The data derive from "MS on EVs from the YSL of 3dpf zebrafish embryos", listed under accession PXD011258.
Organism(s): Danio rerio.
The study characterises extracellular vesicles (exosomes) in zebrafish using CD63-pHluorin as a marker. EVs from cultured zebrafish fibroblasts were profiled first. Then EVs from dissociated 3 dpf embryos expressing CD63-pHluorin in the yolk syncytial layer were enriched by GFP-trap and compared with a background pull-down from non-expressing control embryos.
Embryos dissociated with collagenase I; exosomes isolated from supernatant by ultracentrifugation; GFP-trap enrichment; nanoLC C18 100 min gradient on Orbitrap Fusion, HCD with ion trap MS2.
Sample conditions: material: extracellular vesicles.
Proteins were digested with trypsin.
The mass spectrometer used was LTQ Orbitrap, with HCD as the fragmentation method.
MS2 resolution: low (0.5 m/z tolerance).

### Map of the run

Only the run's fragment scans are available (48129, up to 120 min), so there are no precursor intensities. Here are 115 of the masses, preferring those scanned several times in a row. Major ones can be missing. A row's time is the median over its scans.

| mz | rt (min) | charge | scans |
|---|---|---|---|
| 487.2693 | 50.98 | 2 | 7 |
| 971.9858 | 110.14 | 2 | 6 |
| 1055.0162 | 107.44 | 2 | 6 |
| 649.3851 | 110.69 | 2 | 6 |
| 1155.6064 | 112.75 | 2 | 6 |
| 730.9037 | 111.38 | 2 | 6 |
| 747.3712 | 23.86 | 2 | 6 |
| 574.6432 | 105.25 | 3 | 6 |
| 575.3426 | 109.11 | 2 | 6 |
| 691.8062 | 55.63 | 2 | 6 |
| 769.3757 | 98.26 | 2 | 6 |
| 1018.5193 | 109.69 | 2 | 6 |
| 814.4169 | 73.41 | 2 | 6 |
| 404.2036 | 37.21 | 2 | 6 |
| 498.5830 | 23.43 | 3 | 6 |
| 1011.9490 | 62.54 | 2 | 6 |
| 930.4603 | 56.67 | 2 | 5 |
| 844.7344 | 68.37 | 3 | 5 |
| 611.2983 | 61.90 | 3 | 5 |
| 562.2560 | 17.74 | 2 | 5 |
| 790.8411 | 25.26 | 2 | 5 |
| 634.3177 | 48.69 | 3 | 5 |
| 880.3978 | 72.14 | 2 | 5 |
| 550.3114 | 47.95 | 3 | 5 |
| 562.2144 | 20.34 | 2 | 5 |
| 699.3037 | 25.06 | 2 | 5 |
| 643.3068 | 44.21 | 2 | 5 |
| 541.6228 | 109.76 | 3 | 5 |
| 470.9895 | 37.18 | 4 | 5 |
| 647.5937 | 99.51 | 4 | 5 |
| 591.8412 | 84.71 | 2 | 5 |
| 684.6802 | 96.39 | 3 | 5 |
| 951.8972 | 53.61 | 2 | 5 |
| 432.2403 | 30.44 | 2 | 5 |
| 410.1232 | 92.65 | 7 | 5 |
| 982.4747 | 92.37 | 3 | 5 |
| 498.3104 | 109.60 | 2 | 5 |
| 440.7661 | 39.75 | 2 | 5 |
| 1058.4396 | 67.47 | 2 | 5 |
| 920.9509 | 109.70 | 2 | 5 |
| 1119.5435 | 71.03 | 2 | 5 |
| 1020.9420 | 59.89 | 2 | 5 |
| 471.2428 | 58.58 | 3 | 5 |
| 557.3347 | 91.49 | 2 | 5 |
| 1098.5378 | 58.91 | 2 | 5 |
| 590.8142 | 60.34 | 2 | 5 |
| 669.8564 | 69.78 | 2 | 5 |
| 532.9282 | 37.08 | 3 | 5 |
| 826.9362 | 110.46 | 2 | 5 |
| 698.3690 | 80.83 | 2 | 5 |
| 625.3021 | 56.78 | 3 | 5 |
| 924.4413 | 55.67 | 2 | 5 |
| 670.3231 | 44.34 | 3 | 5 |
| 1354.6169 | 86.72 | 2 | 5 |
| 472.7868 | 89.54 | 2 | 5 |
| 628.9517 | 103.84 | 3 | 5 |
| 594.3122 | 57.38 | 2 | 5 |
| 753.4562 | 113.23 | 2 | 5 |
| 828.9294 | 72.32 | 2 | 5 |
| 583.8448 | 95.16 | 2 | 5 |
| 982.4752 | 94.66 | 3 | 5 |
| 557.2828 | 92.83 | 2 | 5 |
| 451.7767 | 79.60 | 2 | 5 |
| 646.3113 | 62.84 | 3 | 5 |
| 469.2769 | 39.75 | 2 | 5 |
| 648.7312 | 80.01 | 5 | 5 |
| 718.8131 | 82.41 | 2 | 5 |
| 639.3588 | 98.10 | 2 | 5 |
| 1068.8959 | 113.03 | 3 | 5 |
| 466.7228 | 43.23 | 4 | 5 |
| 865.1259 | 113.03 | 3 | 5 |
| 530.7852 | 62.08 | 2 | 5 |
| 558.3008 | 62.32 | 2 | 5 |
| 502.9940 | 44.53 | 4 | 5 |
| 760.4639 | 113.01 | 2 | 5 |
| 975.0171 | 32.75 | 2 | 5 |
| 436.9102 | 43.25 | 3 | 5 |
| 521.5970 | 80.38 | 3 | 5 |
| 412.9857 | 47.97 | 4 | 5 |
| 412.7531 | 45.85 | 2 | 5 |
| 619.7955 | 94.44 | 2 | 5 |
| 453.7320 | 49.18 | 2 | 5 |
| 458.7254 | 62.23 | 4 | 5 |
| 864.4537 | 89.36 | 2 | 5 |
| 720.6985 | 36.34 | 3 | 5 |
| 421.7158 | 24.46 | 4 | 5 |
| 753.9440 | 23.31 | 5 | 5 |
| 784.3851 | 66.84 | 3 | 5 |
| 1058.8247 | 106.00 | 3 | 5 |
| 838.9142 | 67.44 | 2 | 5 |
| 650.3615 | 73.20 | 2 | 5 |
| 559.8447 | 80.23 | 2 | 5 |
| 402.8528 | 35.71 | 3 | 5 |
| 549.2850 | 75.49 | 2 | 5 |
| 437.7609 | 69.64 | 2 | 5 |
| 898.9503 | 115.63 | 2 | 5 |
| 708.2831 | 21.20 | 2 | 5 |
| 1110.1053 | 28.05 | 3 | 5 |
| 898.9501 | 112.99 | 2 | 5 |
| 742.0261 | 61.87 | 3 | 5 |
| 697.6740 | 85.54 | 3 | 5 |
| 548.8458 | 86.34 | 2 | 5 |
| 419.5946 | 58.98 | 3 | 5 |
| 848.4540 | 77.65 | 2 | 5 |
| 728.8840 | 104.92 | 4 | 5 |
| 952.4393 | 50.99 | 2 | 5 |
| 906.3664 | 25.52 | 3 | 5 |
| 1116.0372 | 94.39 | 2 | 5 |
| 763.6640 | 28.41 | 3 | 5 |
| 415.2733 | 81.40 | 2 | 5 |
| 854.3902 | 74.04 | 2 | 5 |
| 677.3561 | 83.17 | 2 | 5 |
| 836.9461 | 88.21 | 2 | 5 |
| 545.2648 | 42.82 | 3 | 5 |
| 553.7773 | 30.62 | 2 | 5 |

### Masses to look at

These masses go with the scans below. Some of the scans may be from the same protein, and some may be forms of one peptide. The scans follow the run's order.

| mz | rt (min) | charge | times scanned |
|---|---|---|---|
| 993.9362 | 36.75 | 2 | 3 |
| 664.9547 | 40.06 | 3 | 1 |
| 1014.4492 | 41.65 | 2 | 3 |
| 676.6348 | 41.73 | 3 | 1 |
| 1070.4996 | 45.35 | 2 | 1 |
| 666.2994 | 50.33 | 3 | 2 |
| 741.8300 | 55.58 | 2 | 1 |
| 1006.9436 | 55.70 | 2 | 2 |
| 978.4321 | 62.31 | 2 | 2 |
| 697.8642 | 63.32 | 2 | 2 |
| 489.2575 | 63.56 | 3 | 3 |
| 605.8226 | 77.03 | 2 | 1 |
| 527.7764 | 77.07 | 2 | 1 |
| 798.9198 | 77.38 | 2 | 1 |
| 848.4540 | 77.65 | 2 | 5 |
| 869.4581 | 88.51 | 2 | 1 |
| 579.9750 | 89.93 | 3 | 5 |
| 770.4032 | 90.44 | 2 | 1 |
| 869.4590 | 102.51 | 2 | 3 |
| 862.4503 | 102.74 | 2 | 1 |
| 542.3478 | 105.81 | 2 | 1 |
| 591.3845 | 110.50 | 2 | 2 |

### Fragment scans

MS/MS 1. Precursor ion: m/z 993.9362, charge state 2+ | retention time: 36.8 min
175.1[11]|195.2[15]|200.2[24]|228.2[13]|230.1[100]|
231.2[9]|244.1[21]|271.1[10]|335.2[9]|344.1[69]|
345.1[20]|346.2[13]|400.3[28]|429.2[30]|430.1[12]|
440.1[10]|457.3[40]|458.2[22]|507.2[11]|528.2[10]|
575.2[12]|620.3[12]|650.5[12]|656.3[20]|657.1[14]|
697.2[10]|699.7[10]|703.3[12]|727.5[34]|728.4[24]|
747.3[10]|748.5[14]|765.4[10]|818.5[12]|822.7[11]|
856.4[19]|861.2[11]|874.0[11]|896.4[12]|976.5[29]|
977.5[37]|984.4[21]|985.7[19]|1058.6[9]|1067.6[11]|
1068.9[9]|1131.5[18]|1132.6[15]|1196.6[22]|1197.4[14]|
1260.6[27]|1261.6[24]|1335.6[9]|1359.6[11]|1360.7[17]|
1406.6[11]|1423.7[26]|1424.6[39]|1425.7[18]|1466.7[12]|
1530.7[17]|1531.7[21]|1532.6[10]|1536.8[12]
Call: TQNIYEM[Dioxidation]QEAGAQGVC[Carbamidomethyl]R
Certainty: good
From: Vitellogenin 1 (vtg1, Q1LWN2)
Ions assigned: 230.1 (b2), 344.1 (b3), 457.3 (b4), 429.2 (a4), 1530.7 (y13), 620.3 (b5), 818.5 (y8), 1536.8 (b14-NH3), 175.1 (y1), 747.3 (y7), 440.1 (b4-NH3), 335.2 (y2)

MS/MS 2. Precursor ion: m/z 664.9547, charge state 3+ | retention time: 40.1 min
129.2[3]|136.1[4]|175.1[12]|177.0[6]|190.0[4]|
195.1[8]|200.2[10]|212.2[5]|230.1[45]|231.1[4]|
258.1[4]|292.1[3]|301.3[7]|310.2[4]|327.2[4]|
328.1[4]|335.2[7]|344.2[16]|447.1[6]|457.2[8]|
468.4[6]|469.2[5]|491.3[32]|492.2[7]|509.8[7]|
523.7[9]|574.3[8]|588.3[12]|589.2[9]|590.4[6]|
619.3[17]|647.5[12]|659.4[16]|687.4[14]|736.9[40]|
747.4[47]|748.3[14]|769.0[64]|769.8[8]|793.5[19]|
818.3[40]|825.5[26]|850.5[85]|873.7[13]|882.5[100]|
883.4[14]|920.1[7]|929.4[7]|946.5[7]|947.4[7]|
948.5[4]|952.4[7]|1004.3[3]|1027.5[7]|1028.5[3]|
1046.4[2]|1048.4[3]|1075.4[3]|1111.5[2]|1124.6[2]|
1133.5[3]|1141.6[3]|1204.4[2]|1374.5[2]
Relative to scan 1, this peptide measures about 5.98 Da heavier. Shared peaks include that scan's b2, b3, b4, y1, y2, y7 and y8.
Call: TQNIYEM[Oxidation]QEAGAQGVC[Carbamidomethyl]R plus a sodium ion in place of a proton (+21.982 Da), site not determined
Certainty: good
From: Vitellogenin 1 (vtg1, Q1LWN2)
Ions assigned: 882.5 (y15++), 769.0 (y13++), 747.4 (y7), 230.1 (b2), 818.3 (y8), 491.3 (y4), 825.5 (y14++), 619.3 (y5), 659.4 (precursor-H2O+++), 344.2 (b3), 748.3 (y7 isotope), 687.4 (y12++), 873.7 (y15-H2O++ or y15-NH3++), 588.3 (b9++), 175.1 (y1), 523.7 (b8++), 457.2 (b4), 947.4 (y9), 929.4 (y9-H2O), 946.5 (y16++), 335.2 (y2), 492.2 (y4 isotope), 212.2 (b2-H2O), 948.5 (y9 isotope), 136.1 (immonium Y), 327.2 (b3-NH3), 310.2 (y5++), 1075.4 (y10), 1046.4 (b8), 1374.5 (b12)

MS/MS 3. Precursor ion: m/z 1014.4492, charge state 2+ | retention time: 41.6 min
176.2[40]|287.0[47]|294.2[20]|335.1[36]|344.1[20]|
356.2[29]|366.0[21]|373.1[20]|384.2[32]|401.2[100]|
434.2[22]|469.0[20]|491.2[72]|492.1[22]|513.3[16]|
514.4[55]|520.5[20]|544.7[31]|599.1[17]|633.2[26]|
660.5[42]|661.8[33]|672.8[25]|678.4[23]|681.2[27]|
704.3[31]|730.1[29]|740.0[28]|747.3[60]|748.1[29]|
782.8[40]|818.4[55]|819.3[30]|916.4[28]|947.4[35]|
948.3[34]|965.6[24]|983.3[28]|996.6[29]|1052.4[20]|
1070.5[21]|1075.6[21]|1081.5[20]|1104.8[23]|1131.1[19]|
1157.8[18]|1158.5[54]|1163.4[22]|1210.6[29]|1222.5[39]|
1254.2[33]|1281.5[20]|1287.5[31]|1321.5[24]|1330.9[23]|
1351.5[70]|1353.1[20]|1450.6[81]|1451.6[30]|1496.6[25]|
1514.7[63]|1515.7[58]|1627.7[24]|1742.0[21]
Compared with scan 2, this peptide measures about 35.04 Da heavier. Shared peaks include scan 2's y2, y4, y7, y8, y9 and y10. Shifted by that mass: scan 2's b8 to 1081.5.
Call: [Carbamidomethyl]-TQNIYEM[Oxidation]QEAGAQGVC[Carbamidomethyl]R
Certainty: tentative
From: Vitellogenin 1 (vtg1, Q1LWN2), if the peptide is right
Ions assigned: 401.2 (b3), 491.2 (y4), 1351.5 (y12), 1514.7 (y13), 747.3 (y7), 1515.7 (y13 isotope), 514.4 (b4), 818.4 (y8), 287.0 (b2), 1222.5 (y11), 335.1 (y2), 947.4 (y9), 384.2 (b3-NH3), 819.3 (y8 isotope), 1210.6 (b9), 1496.6 (y13-H2O), 1627.7 (y14), 1321.5 (b11-NH3), 492.1 (y4 isotope), 434.2 (y3), 1075.6 (y10), 1081.5 (b8), 1281.5 (b10), 373.1 (a3)

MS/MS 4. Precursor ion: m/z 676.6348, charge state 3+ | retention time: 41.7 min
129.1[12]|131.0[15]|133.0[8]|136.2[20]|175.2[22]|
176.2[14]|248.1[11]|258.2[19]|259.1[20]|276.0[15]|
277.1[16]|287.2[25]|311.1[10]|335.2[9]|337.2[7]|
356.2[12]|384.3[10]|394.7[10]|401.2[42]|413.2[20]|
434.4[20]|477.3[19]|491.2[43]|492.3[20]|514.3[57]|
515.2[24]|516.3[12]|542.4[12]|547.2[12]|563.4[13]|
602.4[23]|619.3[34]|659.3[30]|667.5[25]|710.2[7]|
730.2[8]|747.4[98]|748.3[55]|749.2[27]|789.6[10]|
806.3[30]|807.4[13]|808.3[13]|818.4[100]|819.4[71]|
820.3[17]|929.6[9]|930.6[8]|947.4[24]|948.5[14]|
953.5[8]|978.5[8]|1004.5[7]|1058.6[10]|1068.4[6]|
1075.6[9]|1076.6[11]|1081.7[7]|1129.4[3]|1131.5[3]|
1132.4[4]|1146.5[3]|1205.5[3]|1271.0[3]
Against scan 2, the neutral mass is about 35.04 Da heavier. The peaks in common include that scan's y1, y2, y4, y5, y7, y8, y9 and y10.
Call: [Carbamidomethyl]-TQNIYEM[Oxidation]QEAGAQGVC[Carbamidomethyl]R
Certainty: fair
From: Vitellogenin 1 (vtg1, Q1LWN2), if the peptide is right
Ions assigned: 818.4 (y8), 747.4 (y7), 514.3 (b4), 748.3 (y7 isotope), 491.2 (y4), 401.2 (b3), 619.3 (y5), 659.3 (b5-H2O), 806.3 (b6), 287.2 (b2), 947.4 (y9), 515.2 (b4 isotope), 175.2 (y1), 259.1 (a2), 434.4 (y3), 136.2 (immonium Y), 131.0 (a1), 948.5 (y9 isotope), 807.4 (b6 isotope), 335.2 (y2), 1075.6 (y10), 953.5 (b7), 1205.5 (y11-NH3)

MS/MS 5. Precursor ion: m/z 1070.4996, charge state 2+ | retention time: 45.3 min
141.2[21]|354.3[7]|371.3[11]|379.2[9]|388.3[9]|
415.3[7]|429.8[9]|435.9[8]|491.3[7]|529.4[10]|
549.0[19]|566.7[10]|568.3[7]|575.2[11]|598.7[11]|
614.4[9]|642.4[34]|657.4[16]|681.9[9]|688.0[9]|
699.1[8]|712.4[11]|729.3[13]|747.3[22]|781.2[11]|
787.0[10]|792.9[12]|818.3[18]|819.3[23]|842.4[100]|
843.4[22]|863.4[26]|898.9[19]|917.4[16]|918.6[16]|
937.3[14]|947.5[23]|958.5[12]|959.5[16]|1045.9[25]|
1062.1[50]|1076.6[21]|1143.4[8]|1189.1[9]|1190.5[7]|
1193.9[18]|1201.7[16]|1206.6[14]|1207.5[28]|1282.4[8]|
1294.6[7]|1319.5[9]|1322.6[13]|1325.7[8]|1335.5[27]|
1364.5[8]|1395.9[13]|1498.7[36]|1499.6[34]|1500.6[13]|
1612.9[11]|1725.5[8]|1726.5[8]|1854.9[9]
Call: K[Carbamidomethyl]TQNIYEMQEAGAQGVC[Carbamidomethyl]R
Certainty: tentative
Alternatives: [Carbamidomethyl]-KTQNIYEMQEAGAQGVC[Carbamidomethyl]R (speculative)
From: Vitellogenin 1 (vtg1, Q1LWN2), if the peptide is right
Ions assigned (best match): 1498.7 (y13), 642.4 (b5), 1499.6 (y13 isotope), 1335.5 (y12), 863.4 (y15++), 947.5 (y9), 747.3 (y7), 818.3 (y8), 917.4 (b7-NH3), 1206.6 (y11), 1322.6 (b10), 729.3 (y7-H2O), 529.4 (b4), 614.4 (a5), 1294.6 (a10), 491.3 (y4), 415.3 (b3)

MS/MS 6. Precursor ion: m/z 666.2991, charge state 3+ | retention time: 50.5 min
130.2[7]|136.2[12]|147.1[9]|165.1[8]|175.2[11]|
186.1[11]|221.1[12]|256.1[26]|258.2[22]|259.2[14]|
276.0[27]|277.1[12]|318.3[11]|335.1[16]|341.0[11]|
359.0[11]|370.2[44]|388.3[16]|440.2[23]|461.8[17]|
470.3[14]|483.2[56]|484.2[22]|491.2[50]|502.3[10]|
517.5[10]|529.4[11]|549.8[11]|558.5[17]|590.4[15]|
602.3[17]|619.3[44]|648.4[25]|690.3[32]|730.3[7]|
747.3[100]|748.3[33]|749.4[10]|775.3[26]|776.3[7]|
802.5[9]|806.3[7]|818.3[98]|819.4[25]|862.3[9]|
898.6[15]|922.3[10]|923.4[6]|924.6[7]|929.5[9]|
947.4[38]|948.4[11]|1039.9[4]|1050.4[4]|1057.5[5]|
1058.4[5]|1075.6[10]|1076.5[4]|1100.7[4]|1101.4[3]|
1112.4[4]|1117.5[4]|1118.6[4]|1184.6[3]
Against scan 2, the neutral mass is about 4.03 Da heavier. The peaks in common include that scan's y1, y2, y4, y5, y7, y8, y9 and y10. Shifted by that mass, divided by the ion's charge: scan 2's b8 to 1050.4, b9++ to 590.4.
Call: [Delta:H(2)C(2)]-TQNIYEM[Oxidation]QEAGAQGVC[Carbamidomethyl]R
Certainty: good
From: Vitellogenin 1 (vtg1, Q1LWN2)
Ions assigned: 747.3 (y7), 818.3 (y8), 483.2 (b4), 491.2 (y4), 370.2 (b3), 619.3 (y5), 947.4 (y9), 748.3 (y7 isotope), 690.3 (y6), 775.3 (b6), 256.1 (b2), 819.4 (y8 isotope), 484.2 (b4 isotope), 602.3 (y5-NH3), 461.8 (b7++), 388.3 (b6++), 335.1 (y2), 590.4 (b9++), 136.2 (immonium Y), 175.2 (y1), 948.4 (y9 isotope), 529.4 (y10-H2O++), 922.3 (b7), 1075.6 (y10), 862.3 (y15-H2O++), 776.3 (b6 isotope), 730.3 (y7-NH3), 923.4 (b7 isotope), 1058.4 (y10-NH3), 1057.5 (y10-H2O), 1050.4 (b8), 1076.5 (y10 isotope)

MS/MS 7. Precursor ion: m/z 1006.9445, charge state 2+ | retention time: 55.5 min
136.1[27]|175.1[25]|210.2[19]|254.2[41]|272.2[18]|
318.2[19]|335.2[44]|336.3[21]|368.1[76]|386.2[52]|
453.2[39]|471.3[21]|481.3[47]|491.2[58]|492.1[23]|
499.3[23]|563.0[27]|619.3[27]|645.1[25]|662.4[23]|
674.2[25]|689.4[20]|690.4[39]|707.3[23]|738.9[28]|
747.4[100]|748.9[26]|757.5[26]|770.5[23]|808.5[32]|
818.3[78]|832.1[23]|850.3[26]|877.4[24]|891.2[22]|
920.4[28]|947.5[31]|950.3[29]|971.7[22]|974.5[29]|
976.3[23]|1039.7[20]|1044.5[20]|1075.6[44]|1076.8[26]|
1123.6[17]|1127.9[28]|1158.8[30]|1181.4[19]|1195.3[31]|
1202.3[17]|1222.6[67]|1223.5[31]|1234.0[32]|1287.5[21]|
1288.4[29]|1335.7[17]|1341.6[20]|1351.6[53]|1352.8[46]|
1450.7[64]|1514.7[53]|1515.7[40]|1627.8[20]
Compared with scan 6, this peptide measures about 16.00 Da heavier. Shared peaks include scan 6's y2, y4, y5, y6, y7, y8, y9 and y10. Moved by the same mass: that scan's b2 to 272.2, b3 to 386.2, b4 to 499.3.
Call: [Acetyl]-TQNIYEM[Oxidation]QEAGAQGVC[Carbamidomethyl]R
Certainty: fair
From: Vitellogenin 1 (vtg1, Q1LWN2), if the peptide is right
Ions assigned: 747.4 (y7), 818.3 (y8), 368.1 (b3-H2O), 1222.6 (y11), 491.2 (y4), 1514.7 (y13), 1351.6 (y12), 386.2 (b3), 481.3 (b4-H2O), 1352.8 (y12 isotope), 335.2 (y2), 1075.6 (y10), 254.2 (b2-H2O), 1515.7 (y13 isotope), 690.4 (y6), 947.5 (y9), 1223.5 (y11 isotope), 920.4 (b7-H2O), 619.3 (y5), 136.1 (immonium Y), 748.9 (y13-H2O++), 1076.8 (y10 isotope), 175.1 (y1), 492.1 (y4 isotope), 499.3 (b4), 662.4 (b5), 471.3 (a4), 1627.8 (y14), 318.2 (y2-NH3), 272.2 (b2)

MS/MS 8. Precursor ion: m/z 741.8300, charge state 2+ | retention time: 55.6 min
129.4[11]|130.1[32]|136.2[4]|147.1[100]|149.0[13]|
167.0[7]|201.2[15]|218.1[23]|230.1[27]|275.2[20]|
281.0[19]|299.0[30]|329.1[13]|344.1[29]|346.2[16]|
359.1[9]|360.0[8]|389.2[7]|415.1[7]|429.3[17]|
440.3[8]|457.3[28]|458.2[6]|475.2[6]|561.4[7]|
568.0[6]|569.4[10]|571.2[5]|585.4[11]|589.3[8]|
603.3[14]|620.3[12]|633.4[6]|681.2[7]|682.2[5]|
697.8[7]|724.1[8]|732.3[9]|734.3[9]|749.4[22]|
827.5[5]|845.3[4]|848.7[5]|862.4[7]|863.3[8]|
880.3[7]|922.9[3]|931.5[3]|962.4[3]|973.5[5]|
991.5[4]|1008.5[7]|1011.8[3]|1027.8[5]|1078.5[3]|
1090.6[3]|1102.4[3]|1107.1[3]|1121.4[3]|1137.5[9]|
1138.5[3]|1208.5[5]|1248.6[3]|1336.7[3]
Against scan 1, this peptide measures about 504.21 Da lighter. Recurring here: that scan's b2, b3, b4 and b5.
Call: TQNIYEMQEAGAQ
Certainty: firm
From: Vitellogenin 1 (vtg1, Q1LWN2)
Ions assigned: 147.1 (y1), 130.1 (y1-NH3), 344.1 (b3), 457.3 (b4), 230.1 (b2), 218.1 (y2), 749.4 (b6), 275.2 (y3), 429.3 (a4), 346.2 (y4), 201.2 (y2-NH3), 603.3 (y6 or b5-NH3), 329.1 (y4-NH3), 620.3 (b5), 585.4 (y6-H2O), 732.3 (b6-NH3), 1137.5 (b9), 734.3 (y7), 440.3 (b4-NH3), 880.3 (b7), 862.4 (b7-H2O), 475.2 (y5), 1208.5 (b10), 845.3 (y8-H2O), 991.5 (b8-NH3), 136.2 (immonium Y), 1138.5 (b9 isotope), 1248.6 (b11-NH3), 1121.4 (y10-H2O), 1336.7 (b12)

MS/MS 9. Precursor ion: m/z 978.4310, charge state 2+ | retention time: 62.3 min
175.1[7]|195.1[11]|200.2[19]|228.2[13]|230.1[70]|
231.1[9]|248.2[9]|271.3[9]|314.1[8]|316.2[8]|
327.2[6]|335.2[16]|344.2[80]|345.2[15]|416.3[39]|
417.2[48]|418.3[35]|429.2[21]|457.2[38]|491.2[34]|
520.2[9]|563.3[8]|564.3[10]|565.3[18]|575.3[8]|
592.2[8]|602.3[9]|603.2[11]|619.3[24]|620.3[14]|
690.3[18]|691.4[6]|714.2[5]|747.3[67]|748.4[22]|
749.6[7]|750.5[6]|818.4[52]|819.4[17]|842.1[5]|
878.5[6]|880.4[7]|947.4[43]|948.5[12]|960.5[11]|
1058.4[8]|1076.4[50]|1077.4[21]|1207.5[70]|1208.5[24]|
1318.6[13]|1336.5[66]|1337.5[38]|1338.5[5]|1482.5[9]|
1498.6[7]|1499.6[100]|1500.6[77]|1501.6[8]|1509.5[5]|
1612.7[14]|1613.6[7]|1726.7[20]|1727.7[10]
Compared with scan 1, this peptide measures about 31.01 Da lighter. Recurring here: scan 1's b2, b3, b4, b5, y1, y2, y7 and y8. Shifted by that mass: that scan's y13 to 1499.6.
Call: TQNIYEMQ[Deamidated]EAGAQGVC[Carbamidomethyl]R
Certainty: firm
From: Vitellogenin 1 (vtg1, Q1LWN2)
Ions assigned: 1499.6 (y13), 344.2 (b3), 1500.6 (y13 isotope), 1207.5 (y11), 230.1 (b2), 747.3 (y7), 1336.5 (y12), 818.4 (y8), 1076.4 (y10), 947.4 (y9), 416.3 (y3-H2O), 457.2 (b4), 491.2 (y4), 619.3 (y5), 1208.5 (y11 isotope), 748.4 (y7 isotope), 429.2 (a4), 1077.4 (y10 isotope), 1726.7 (y15), 690.3 (y6), 819.4 (y8 isotope), 335.2 (y2), 620.3 (b5), 1612.7 (y14), 1318.6 (y12-H2O), 948.5 (y9 isotope), 603.2 (b5-NH3), 1727.7 (y15 isotope), 1482.5 (y13-NH3), 602.3 (b5-H2O or y5-NH3), 592.2 (a5), 1058.4 (y10-H2O), 316.2 (a3), 1613.6 (y14 isotope), 880.4 (b7), 175.1 (y1), 327.2 (b3-NH3), 691.4 (y6 isotope)

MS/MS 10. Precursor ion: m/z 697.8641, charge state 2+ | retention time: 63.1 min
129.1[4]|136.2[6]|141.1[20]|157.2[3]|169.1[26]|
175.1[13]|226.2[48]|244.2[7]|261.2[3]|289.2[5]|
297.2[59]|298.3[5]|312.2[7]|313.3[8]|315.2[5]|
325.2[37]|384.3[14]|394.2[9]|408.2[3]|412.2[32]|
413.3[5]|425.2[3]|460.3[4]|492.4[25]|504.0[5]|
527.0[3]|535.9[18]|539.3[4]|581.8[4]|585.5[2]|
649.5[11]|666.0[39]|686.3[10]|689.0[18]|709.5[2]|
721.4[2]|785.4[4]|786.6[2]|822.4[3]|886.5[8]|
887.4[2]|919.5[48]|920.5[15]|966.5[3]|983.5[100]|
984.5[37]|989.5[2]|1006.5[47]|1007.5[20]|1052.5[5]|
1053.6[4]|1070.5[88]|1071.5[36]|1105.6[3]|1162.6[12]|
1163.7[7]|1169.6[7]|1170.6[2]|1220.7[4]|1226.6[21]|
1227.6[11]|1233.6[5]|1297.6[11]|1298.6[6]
Call: PAGVSPTVM[Oxidation]NLHR
Certainty: firm
From: Vitellogenin 1 (vtg1, Q1LWN2)
Ions assigned: 983.5 (y8), 1070.5 (y9), 297.2 (a4), 226.2 (b3), 325.2 (b4), 984.5 (y8 isotope), 1071.5 (y9 isotope), 412.2 (b5), 169.1 (b2), 492.4 (y8++), 1226.6 (y11), 141.1 (a2), 535.9 (y9++), 689.0 (precursor-H2O++), 384.3 (a5), 175.1 (y1), 1227.6 (y11 isotope), 1297.6 (y12), 649.5 (y12++), 686.3 (y5), 394.2 (b5-H2O), 886.5 (y7), 1169.6 (y10), 312.2 (y2), 1298.6 (y12 isotope), 413.3 (b5 isotope), 1052.5 (y9-H2O), 785.4 (y6), 539.3 (y4), 1220.7 (b12), 425.2 (y3), 966.5 (y8-NH3), 408.2 (y3-NH3), 585.5 (y10++), 1170.6 (y10 isotope), 887.4 (y7 isotope), 709.5 (b8)

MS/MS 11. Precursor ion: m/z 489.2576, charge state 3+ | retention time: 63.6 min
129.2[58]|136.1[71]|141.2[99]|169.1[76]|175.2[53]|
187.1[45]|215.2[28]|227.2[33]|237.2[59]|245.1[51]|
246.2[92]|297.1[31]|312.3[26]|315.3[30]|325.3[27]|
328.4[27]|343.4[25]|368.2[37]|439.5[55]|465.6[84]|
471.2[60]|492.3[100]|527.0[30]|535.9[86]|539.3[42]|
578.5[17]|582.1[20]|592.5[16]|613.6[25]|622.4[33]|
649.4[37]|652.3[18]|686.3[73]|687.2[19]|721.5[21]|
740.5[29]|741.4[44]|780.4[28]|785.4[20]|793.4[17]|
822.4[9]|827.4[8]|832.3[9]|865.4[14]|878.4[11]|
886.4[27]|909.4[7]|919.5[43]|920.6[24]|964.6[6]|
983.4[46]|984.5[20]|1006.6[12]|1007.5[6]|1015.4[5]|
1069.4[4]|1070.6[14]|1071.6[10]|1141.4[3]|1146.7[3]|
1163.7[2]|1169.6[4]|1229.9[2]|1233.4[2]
Against scan 10, this peptide measures about 71.04 Da heavier. Shared peaks include scan 10's y6, y7, y8, y8++, y9, y9++, y10 and y12++. Moved by the same mass: scan 10's b3 to 297.1 (b4 here), b8 to 780.4 (b9 here).
Call: APAGVSPTVM[Oxidation]NLHR
Certainty: firm
From: Vitellogenin 1 (vtg1, Q1LWN2)
Ions assigned: 492.3 (y8++), 141.2 (a2), 535.9 (y9++), 465.6 (y13+++), 169.1 (b2), 686.3 (y5), 175.2 (y1), 983.4 (y8), 539.3 (y4), 649.4 (y12++), 297.1 (b4), 527.0 (y9-H2O++), 780.4 (b9), 886.4 (y7), 312.3 (y2), 785.4 (y6), 984.5 (y8 isotope), 687.2 (y5 isotope), 1070.6 (y9), 1071.6 (y9 isotope), 909.4 (b10-H2O), 1169.6 (y10)

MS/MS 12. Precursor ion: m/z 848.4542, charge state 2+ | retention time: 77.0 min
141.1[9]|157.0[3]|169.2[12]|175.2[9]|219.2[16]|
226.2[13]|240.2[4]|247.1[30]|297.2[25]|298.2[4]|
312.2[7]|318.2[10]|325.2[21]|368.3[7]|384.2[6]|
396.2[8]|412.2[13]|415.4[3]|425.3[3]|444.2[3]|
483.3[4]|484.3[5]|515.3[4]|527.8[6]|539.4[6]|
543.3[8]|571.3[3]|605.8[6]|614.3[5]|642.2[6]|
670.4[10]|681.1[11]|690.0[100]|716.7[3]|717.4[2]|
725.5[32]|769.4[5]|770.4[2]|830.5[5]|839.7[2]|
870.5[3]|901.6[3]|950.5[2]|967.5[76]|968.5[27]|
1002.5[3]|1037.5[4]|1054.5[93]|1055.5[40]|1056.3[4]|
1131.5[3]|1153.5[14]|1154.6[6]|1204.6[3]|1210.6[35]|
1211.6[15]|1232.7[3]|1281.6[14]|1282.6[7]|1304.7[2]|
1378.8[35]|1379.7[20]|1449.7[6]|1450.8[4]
Compared with scan 11, the neutral mass is about 230.14 Da heavier. Shared peaks include that scan's y1, y2 and y4.
Call: VFAPAGVSPTVMNLHR
Certainty: firm
From: Vitellogenin 1 (vtg1, Q1LWN2)
Ions assigned: 690.0 (y13++), 1054.5 (y9), 967.5 (y8), 1055.5 (y9 isotope), 1378.8 (y13), 1210.6 (y11), 725.5 (y14++), 247.1 (b2), 968.5 (y8 isotope), 1379.7 (y13 isotope), 219.2 (a2), 1211.6 (y11 isotope), 1281.6 (y12), 1153.5 (y10), 681.1 (y13-H2O++), 670.4 (y5), 318.2 (b3), 175.2 (y1), 543.3 (b6), 1282.6 (y12 isotope), 312.2 (y2), 1154.6 (y10 isotope), 539.4 (y4), 605.8 (y11++), 527.8 (y9++), 1449.7 (y14), 642.2 (b7), 614.3 (a7), 769.4 (y6), 484.3 (y8++), 1450.8 (y14 isotope), 1037.5 (y9-NH3), 515.3 (a6), 157.0 (y1-H2O), 870.5 (y7), 425.3 (y3), 950.5 (y8-NH3), 770.4 (y6 isotope), 839.7 (precursor-H2O++)

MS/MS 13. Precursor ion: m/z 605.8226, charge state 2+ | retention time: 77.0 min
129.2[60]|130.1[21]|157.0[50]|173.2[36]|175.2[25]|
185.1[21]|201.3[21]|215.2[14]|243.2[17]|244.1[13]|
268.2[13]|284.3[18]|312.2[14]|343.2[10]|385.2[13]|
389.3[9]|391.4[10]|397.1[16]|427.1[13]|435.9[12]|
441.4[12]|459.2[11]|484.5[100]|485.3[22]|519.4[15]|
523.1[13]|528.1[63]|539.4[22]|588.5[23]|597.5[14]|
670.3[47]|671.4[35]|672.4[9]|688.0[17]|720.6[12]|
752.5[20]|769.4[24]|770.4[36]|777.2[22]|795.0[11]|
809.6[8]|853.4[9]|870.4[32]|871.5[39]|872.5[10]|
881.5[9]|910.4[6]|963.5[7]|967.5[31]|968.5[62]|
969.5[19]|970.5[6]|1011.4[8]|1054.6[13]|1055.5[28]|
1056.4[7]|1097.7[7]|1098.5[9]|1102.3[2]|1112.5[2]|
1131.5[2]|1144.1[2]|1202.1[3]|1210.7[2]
Against scan 12, this peptide measures about 485.26 Da lighter. Shared peaks include that scan's y4, y5, y6, y7, y8, y8++, y9 and y9++. Moved by the same mass: scan 12's b7 to 157.0 (b2 here).
Call: GVSPTVMNLHR
Certainty: firm
From: Vitellogenin 1 (vtg1, Q1LWN2)
Ions assigned: 484.5 (y8++), 528.1 (y9++), 129.2 (a2), 157.0 (b2), 670.3 (y5), 870.4 (y7), 967.5 (y8), 175.2 (y1), 769.4 (y6), 539.4 (y4), 312.2 (y2), 244.1 (b3), 385.2 (y6++), 1054.6 (y9), 435.9 (y7++), 881.5 (b9-H2O)

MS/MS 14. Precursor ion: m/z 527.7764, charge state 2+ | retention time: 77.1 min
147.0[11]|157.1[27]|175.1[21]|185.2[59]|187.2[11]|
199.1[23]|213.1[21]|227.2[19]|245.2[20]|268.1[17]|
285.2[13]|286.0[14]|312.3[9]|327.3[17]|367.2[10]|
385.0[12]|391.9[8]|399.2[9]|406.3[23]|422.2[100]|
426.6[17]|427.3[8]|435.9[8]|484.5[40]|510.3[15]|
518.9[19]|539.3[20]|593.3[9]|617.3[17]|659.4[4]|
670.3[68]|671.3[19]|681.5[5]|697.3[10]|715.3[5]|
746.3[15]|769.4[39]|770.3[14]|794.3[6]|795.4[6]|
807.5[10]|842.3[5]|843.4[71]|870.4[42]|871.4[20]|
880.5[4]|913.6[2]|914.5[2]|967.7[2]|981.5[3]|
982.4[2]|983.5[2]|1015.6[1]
Compared with scan 13, this peptide measures about 156.09 Da lighter. Recurring here: scan 13's y2, y4, y5, y6, y7, y7++, y8 and y8++.
Call: SPTVMNLHR
Certainty: firm
From: Vitellogenin 1 (vtg1, Q1LWN2)
Ions assigned: 670.3 (y5), 185.2 (b2), 870.4 (y7), 484.5 (y8++), 769.4 (y6), 157.1 (a2 or y1-H2O), 175.1 (y1), 871.4 (y7 isotope), 539.3 (y4), 518.9 (precursor-H2O++), 671.3 (y5 isotope), 268.1 (b3-H2O), 770.3 (y6 isotope), 286.0 (b3), 367.2 (b4-H2O), 312.3 (y2), 435.9 (y7++), 715.3 (a7), 880.5 (b8), 967.7 (y8)

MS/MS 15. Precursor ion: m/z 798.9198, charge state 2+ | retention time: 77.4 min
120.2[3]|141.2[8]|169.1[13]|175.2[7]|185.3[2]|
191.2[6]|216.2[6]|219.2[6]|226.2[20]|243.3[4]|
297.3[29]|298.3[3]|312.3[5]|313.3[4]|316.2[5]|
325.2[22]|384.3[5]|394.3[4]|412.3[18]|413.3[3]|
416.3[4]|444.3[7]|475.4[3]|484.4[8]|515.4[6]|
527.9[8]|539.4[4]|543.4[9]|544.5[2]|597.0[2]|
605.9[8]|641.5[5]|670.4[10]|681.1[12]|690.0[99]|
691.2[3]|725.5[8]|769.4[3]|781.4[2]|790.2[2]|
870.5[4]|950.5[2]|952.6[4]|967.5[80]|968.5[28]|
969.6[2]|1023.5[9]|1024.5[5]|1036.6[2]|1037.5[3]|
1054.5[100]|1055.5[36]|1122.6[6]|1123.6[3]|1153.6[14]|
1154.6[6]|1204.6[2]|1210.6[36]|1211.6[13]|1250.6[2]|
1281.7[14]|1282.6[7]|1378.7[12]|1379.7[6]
Relative to scan 12, this peptide measures about 99.07 Da lighter. The peaks in common include scan 12's y9++, y10, y11, y11++, y12, y13, y13++ and y14++. Shifted by that mass: scan 12's b3 to 219.2 (b2 here), b6 to 444.3 (b5 here), b7 to 543.4 (b6 here).
Call: FAPAGVSPTVMNLHR
Certainty: firm
From: Vitellogenin 1 (vtg1, Q1LWN2)
Ions assigned: 1054.5 (y9), 690.0 (y13++), 967.5 (y8), 1055.5 (y9 isotope), 1210.6 (y11), 968.5 (y8 isotope), 1153.6 (y10), 1281.7 (y12), 1211.6 (y11 isotope), 681.1 (y13-H2O++), 1378.7 (y13), 670.4 (y5), 543.4 (b6), 527.9 (y9++), 484.4 (y8++), 725.5 (y14++), 605.9 (y11++), 444.3 (b5), 175.2 (y1), 1282.6 (y12 isotope), 191.2 (a2), 219.2 (b2), 1379.7 (y13 isotope), 515.4 (a6), 641.5 (y12++), 316.2 (b3), 312.3 (y2), 870.5 (y7), 539.4 (y4), 416.3 (a5), 1037.5 (y9-NH3), 769.4 (y6), 1036.6 (y9-H2O), 950.5 (y8-NH3), 544.5 (b6 isotope)

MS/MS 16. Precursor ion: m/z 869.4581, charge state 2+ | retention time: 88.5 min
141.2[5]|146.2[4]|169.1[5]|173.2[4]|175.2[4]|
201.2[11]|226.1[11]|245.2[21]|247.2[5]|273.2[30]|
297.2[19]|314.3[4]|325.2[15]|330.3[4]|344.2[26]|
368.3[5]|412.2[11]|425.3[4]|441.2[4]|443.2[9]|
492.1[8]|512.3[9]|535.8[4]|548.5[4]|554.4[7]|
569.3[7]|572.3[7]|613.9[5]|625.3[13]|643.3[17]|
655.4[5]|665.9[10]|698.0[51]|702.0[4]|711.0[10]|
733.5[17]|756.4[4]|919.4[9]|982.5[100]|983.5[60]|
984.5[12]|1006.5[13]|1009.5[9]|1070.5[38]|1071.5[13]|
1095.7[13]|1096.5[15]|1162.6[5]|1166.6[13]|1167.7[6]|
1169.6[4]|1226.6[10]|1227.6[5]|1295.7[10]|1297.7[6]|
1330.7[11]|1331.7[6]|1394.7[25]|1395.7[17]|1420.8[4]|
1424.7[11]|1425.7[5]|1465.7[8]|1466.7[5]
Relative to scan 11, this peptide measures about 272.15 Da heavier. Shared peaks include that scan's y1, y8, y9, y9++ and y10. Moved by the same mass: that scan's b2 to 441.2 (b4 here), b4 to 569.3 (b6 here).
Call: [Delta:H(2)C(2)]-VFAPAGVSPTVM[Oxidation]NLHR
Certainty: good
From: Vitellogenin 1 (vtg1, Q1LWN2)
Ions assigned: 983.5 (y8), 698.0 (y13++), 1070.5 (y9), 273.2 (b2), 344.2 (b3), 1394.7 (y13), 245.2 (a2), 733.5 (y14++), 1395.7 (y13 isotope), 1071.5 (y9 isotope), 984.5 (y8 isotope), 1226.6 (y11), 1295.7 (b13-H2O), 512.3 (b5), 1465.7 (y14), 569.3 (b6), 1297.7 (y12), 613.9 (y11++), 1227.6 (y11 isotope), 1466.7 (y14 isotope), 535.8 (y9++), 175.2 (y1), 1169.6 (y10), 425.3 (y3), 441.2 (b4)

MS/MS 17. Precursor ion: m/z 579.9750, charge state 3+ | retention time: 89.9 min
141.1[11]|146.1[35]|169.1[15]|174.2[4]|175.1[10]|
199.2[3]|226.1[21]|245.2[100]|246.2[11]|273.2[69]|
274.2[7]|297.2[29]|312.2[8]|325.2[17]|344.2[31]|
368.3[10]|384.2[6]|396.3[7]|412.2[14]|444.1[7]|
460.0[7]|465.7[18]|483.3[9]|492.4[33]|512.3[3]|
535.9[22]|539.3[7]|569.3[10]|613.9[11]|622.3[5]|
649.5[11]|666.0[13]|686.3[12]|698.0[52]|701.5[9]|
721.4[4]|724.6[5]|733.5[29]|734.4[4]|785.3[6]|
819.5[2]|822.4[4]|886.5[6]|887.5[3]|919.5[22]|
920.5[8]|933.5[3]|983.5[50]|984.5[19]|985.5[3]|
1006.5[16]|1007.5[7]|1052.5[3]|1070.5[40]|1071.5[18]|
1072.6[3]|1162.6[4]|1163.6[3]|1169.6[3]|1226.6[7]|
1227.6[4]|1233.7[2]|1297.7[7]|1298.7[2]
The same neutral mass as scan 16, at another charge. The peaks in common include scan 16's y9, y9++, y10, y11, y11++, y12, y13++ and y14++.
Call: [Delta:H(2)C(2)]-VFAPAGVSPTVM[Oxidation]NLHR
Certainty: fair
From: Vitellogenin 1 (vtg1, Q1LWN2), if the peptide is right
Ions assigned: 245.2 (a2), 273.2 (b2), 698.0 (y13++), 983.5 (y8), 1070.5 (y9), 492.4 (y8++), 344.2 (b3), 733.5 (y14++), 535.9 (y9++), 984.5 (y8 isotope), 465.7 (y13+++), 1071.5 (y9 isotope), 686.3 (y5), 613.9 (y11++), 649.5 (y12++), 175.1 (y1), 569.3 (b6), 483.3 (y8-H2O++ or y14-H2O+++), 312.2 (y2), 1297.7 (y12), 539.3 (y4), 1226.6 (y11), 886.5 (y7), 785.3 (y6), 724.6 (y14-H2O++), 1227.6 (y11 isotope), 512.3 (b5), 887.5 (y7 isotope), 1169.6 (y10), 1298.7 (y12 isotope)

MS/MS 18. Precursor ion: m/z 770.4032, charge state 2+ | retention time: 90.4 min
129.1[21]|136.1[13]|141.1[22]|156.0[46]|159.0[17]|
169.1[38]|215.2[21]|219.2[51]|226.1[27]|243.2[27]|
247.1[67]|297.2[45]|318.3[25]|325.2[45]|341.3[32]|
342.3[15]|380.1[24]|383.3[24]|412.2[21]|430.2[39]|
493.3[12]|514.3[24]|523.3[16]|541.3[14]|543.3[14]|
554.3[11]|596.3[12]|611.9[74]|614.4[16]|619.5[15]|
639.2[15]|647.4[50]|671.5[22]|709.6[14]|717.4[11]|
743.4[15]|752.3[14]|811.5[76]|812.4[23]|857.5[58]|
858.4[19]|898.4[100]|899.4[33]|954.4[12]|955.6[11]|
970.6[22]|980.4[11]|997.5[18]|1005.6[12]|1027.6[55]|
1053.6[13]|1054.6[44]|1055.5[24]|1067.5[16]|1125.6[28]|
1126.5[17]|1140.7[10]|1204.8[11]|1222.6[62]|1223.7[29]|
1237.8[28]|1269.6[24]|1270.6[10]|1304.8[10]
Against scan 12, the neutral mass is about 156.10 Da lighter. Recurring here: that scan's b2, b3 and b6. Moved by the same mass: scan 12's y2 to 156.0 (y1 here), y4 to 383.3 (y3 here), y5 to 514.3 (y4 here), y8 to 811.5 (y7 here), y9 to 898.4 (y8 here).
Call: VFAPAGVSPTVMNLH
Certainty: firm
From: Vitellogenin 1 (vtg1, Q1LWN2)
Ions assigned: 898.4 (y8), 811.5 (y7), 611.9 (y12++), 247.1 (b2), 1222.6 (y12), 219.2 (a2), 647.4 (y13++), 156.0 (y1), 1054.6 (y10), 899.4 (y8 isotope), 1223.7 (y12 isotope), 1125.6 (y11), 318.3 (b3), 1055.5 (y10 isotope), 514.3 (y4), 383.3 (y3), 812.4 (y7 isotope), 997.5 (y9), 1126.5 (y11 isotope), 614.4 (a7), 543.3 (b6), 596.3 (y5-NH3)

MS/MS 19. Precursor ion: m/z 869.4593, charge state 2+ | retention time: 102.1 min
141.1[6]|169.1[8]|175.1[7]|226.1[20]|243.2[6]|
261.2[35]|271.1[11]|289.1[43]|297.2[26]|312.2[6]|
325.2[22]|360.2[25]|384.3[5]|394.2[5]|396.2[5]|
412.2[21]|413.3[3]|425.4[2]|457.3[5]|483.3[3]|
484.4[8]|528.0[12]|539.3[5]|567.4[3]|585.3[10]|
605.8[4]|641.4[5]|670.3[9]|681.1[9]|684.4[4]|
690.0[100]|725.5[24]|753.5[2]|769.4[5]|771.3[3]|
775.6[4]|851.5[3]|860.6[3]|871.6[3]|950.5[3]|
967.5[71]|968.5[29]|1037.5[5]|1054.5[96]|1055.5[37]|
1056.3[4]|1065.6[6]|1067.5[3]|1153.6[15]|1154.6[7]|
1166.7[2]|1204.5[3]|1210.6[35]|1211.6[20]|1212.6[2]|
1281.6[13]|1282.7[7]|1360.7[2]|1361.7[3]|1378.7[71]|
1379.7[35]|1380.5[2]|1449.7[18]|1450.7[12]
Compared with scan 12, this peptide measures about 42.01 Da heavier. Recurring here: that scan's y10, y11, y11++, y12, y13, y13++, y14 and y14++. Moved by the same mass: scan 12's b2 to 289.1, b3 to 360.2, b6 to 585.3, b7 to 684.4.
Call: [Acetyl]-VFAPAGVSPTVMNLHR
Certainty: fair
From: Vitellogenin 1 (vtg1, Q1LWN2), if the peptide is right
Ions assigned: 690.0 (y13++), 1054.5 (y9), 1378.7 (y13), 967.5 (y8), 289.1 (b2), 1055.5 (y9 isotope), 261.2 (a2), 1210.6 (y11), 1379.7 (y13 isotope), 968.5 (y8 isotope), 360.2 (b3), 725.5 (y14++), 1211.6 (y11 isotope), 1449.7 (y14), 1153.6 (y10), 1281.6 (y12), 528.0 (y9++), 1450.7 (y14 isotope), 271.1 (b2-H2O), 585.3 (b6), 681.1 (y13-H2O++), 670.3 (y5), 484.4 (y8++), 1282.7 (y12 isotope), 175.1 (y1), 1154.6 (y10 isotope), 312.2 (y2), 539.3 (y4), 457.3 (b4), 641.4 (y12++), 1037.5 (y9-NH3), 769.4 (y6), 684.4 (b7), 605.8 (y11++), 567.4 (b6-H2O), 1361.7 (y13-NH3), 950.5 (y8-NH3), 860.6 (precursor-H2O++), 771.3 (b8), 425.4 (y3), 753.5 (b8-H2O), 1360.7 (y13-H2O)

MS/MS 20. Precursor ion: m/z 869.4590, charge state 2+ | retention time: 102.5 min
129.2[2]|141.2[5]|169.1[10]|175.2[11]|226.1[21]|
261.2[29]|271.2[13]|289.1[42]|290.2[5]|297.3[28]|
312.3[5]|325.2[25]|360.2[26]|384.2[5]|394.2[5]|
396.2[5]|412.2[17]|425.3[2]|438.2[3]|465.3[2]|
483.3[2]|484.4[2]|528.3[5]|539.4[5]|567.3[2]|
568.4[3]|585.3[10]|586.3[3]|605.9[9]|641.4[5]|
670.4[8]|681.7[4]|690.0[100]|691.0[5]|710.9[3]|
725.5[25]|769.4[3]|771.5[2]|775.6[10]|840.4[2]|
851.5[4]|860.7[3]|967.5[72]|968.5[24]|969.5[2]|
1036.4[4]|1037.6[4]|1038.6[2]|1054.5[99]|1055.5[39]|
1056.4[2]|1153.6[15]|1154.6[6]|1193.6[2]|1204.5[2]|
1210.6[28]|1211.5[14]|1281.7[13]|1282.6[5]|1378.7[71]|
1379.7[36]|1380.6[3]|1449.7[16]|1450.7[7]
Against scan 12, this peptide measures about 42.01 Da heavier. Shared peaks include scan 12's y10, y11, y11++, y12, y13, y13++, y14 and y14++. Moved by the same mass: scan 12's b2 to 289.1, b3 to 360.2, b6 to 585.3.
Call: [Acetyl]-VFAPAGVSPTVMNLHR
Certainty: fair
From: Vitellogenin 1 (vtg1, Q1LWN2), if the peptide is right
Ions assigned: 690.0 (y13++), 1054.5 (y9), 967.5 (y8), 1378.7 (y13), 289.1 (b2), 1055.5 (y9 isotope), 1379.7 (y13 isotope), 261.2 (a2), 1210.6 (y11), 360.2 (b3), 725.5 (y14++), 968.5 (y8 isotope), 1449.7 (y14), 1153.6 (y10), 1211.5 (y11 isotope), 1281.7 (y12), 271.2 (b2-H2O), 175.2 (y1), 585.3 (b6), 605.9 (y11++), 670.4 (y5), 1450.7 (y14 isotope), 1154.6 (y10 isotope), 1282.6 (y12 isotope), 539.4 (y4), 641.4 (y12++), 312.3 (y2), 528.3 (b5), 1037.6 (y9-NH3), 1036.4 (y9-H2O), 769.4 (y6), 860.7 (precursor-H2O++), 586.3 (b6 isotope), 567.3 (b6-H2O), 425.3 (y3), 840.4 (a9), 771.5 (b8), 1193.6 (y11-NH3), 969.5 (b10), 1038.6 (y9-NH3 isotope)

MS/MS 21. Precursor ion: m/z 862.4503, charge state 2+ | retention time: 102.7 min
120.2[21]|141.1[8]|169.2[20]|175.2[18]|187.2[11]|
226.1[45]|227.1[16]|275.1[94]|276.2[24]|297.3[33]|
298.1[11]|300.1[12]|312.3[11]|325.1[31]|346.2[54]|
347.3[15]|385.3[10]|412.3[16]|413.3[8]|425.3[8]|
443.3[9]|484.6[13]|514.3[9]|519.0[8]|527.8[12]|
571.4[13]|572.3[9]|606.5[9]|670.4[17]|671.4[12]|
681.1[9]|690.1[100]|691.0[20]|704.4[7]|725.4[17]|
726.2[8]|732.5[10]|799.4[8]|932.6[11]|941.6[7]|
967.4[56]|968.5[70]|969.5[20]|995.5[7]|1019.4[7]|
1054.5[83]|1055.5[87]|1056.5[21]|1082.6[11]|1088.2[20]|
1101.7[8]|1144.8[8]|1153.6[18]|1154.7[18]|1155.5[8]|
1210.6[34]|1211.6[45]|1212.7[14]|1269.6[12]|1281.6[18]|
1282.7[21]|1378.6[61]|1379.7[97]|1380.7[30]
Against scan 12, the neutral mass is about 27.99 Da heavier. Recurring here: that scan's y9, y9++, y10, y11, y12, y13, y13++ and y14++. Moved by the same mass: scan 12's b2 to 275.1, b3 to 346.2, b6 to 571.4.
Call: [Formyl]-VFAPAGVSPTVMNLHR
Certainty: good
From: Vitellogenin 1 (vtg1, Q1LWN2)
Ions assigned: 690.1 (y13++), 275.1 (b2), 1054.5 (y9), 1378.6 (y13), 967.4 (y8), 346.2 (b3), 1210.6 (y11), 120.2 (immonium F), 175.2 (y1), 1153.6 (y10), 1281.6 (y12), 670.4 (y5 or b7), 725.4 (y14++), 571.4 (b6), 527.8 (y9++), 514.3 (b5), 443.3 (b4), 799.4 (y15++)

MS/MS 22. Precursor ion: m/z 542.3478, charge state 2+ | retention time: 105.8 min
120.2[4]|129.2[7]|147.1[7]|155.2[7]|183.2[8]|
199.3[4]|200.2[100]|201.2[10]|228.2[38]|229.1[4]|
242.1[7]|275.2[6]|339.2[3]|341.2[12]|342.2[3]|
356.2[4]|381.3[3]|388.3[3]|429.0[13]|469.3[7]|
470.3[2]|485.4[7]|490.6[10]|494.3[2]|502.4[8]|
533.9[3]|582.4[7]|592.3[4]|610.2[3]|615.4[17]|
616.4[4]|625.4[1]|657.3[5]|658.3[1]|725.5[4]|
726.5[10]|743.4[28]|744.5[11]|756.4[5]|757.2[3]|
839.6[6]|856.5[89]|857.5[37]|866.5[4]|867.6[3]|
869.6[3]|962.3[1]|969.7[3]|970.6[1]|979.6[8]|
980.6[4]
Call: NILQLNLKK
Certainty: firm
From: Vitellogenin 1 (vtg1, Q1LWN2)
Ions assigned: 200.2 (a2), 856.5 (y7), 228.2 (b2), 857.5 (y7 isotope), 743.4 (y6), 615.4 (y5), 429.0 (y7++), 341.2 (b3), 744.5 (y6 isotope), 726.5 (y6-NH3), 502.4 (y4), 469.3 (b4), 147.1 (y1), 129.2 (y1-H2O), 582.4 (b5), 839.6 (y7-NH3), 275.2 (y2), 725.5 (y6-H2O), 616.4 (y5 isotope), 388.3 (y3), 969.7 (y8), 470.3 (b4 isotope), 970.6 (y8 isotope)

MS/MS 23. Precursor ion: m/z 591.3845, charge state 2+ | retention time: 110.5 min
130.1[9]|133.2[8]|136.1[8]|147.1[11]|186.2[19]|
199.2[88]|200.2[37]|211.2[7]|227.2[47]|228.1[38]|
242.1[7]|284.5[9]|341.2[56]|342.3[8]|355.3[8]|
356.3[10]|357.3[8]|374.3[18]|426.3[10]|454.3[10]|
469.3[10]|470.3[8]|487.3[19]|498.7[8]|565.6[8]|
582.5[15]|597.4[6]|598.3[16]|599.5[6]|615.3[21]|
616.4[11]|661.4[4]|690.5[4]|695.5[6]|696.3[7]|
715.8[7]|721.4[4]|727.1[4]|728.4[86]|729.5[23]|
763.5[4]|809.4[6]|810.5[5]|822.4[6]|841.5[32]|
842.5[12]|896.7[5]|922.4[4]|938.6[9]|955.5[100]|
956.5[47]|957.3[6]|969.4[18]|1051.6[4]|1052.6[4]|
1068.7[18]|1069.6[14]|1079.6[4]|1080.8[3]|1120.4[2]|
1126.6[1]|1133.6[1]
Call: ILNILQLNLK
Certainty: firm
From: Vitellogenin 1 (vtg1, Q1LWN2)
Ions assigned: 955.5 (y8), 199.2 (a2), 728.4 (y6), 341.2 (b3), 956.5 (y8 isotope), 227.2 (b2), 841.5 (y7), 729.5 (y6 isotope), 615.3 (y5), 487.3 (y4), 374.3 (y3), 1068.7 (y9), 598.3 (y5-NH3), 582.5 (precursor-H2O++), 1069.6 (y9 isotope), 842.5 (y7 isotope), 147.1 (y1), 616.4 (y5 isotope), 469.3 (y4-H2O), 454.3 (b4), 426.3 (a4), 356.3 (y3-H2O), 938.6 (y8-NH3), 130.1 (y1-NH3), 242.1 (y2-H2O), 599.5 (y5-NH3 isotope), 597.4 (y5-H2O), 695.5 (b6), 922.4 (b8), 1051.6 (y9-NH3)

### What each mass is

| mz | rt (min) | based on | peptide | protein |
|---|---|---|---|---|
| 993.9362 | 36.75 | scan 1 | TQNIYEM[Dioxidation]QEAGAQGVC[Carbamidomethyl]R | vtg1 |
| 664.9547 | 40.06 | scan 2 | TQNIYEM[Oxidation]QEAGAQGVC[Carbamidomethyl]R with a sodium ion in place of a proton (+21.982 Da); the site is not settled | vtg1 |
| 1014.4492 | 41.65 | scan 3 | [Carbamidomethyl]-TQNIYEM[Oxidation]QEAGAQGVC[Carbamidomethyl]R (uncertain) | vtg1, if the peptide is right |
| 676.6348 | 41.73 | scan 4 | [Carbamidomethyl]-TQNIYEM[Oxidation]QEAGAQGVC[Carbamidomethyl]R (uncertain) | vtg1, if the peptide is right |
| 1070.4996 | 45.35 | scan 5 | K[Carbamidomethyl]TQNIYEMQEAGAQGVC[Carbamidomethyl]R (only a guess) | vtg1, if the peptide is right |
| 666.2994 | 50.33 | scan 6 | [Delta:H(2)C(2)]-TQNIYEM[Oxidation]QEAGAQGVC[Carbamidomethyl]R | vtg1 |
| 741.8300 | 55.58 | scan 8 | TQNIYEMQEAGAQ | vtg1 |
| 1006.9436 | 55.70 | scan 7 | [Acetyl]-TQNIYEM[Oxidation]QEAGAQGVC[Carbamidomethyl]R (uncertain) | vtg1, if the peptide is right |
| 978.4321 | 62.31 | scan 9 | TQNIYEMQ[Deamidated]EAGAQGVC[Carbamidomethyl]R | vtg1 |
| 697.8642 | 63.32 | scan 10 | PAGVSPTVM[Oxidation]NLHR | vtg1 |
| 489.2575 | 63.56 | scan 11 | APAGVSPTVM[Oxidation]NLHR | vtg1 |
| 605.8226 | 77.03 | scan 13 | GVSPTVMNLHR | vtg1 |
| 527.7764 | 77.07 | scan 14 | SPTVMNLHR | vtg1 |
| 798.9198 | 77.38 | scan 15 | FAPAGVSPTVMNLHR | vtg1 |
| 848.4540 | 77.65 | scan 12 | VFAPAGVSPTVMNLHR | vtg1 |
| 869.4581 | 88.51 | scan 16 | [Delta:H(2)C(2)]-VFAPAGVSPTVM[Oxidation]NLHR | vtg1 |
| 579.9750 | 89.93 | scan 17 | [Delta:H(2)C(2)]-VFAPAGVSPTVM[Oxidation]NLHR (uncertain) | vtg1, if the peptide is right |
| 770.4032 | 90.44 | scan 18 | VFAPAGVSPTVMNLH | vtg1 |
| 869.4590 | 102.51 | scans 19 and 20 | [Acetyl]-VFAPAGVSPTVMNLHR (uncertain) | vtg1, if the peptide is right |
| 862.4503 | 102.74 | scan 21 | [Formyl]-VFAPAGVSPTVMNLHR | vtg1 |
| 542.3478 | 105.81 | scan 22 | NILQLNLKK | vtg1 |
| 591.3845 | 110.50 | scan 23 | ILNILQLNLK | vtg1 |

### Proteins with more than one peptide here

- Scans 1, 2, 6, 8, 9, 10, 11, 12, 13, 14, 15, 16, 18, 21, 22 and 23: 11 peptides of Vitellogenin 1 (vtg1, Q1LWN2). These scans cover residues 119-134 and 136-163 of its 1362 residues. Scans 3, 4, 5, 7, 17, 19 and 20 may belong here too.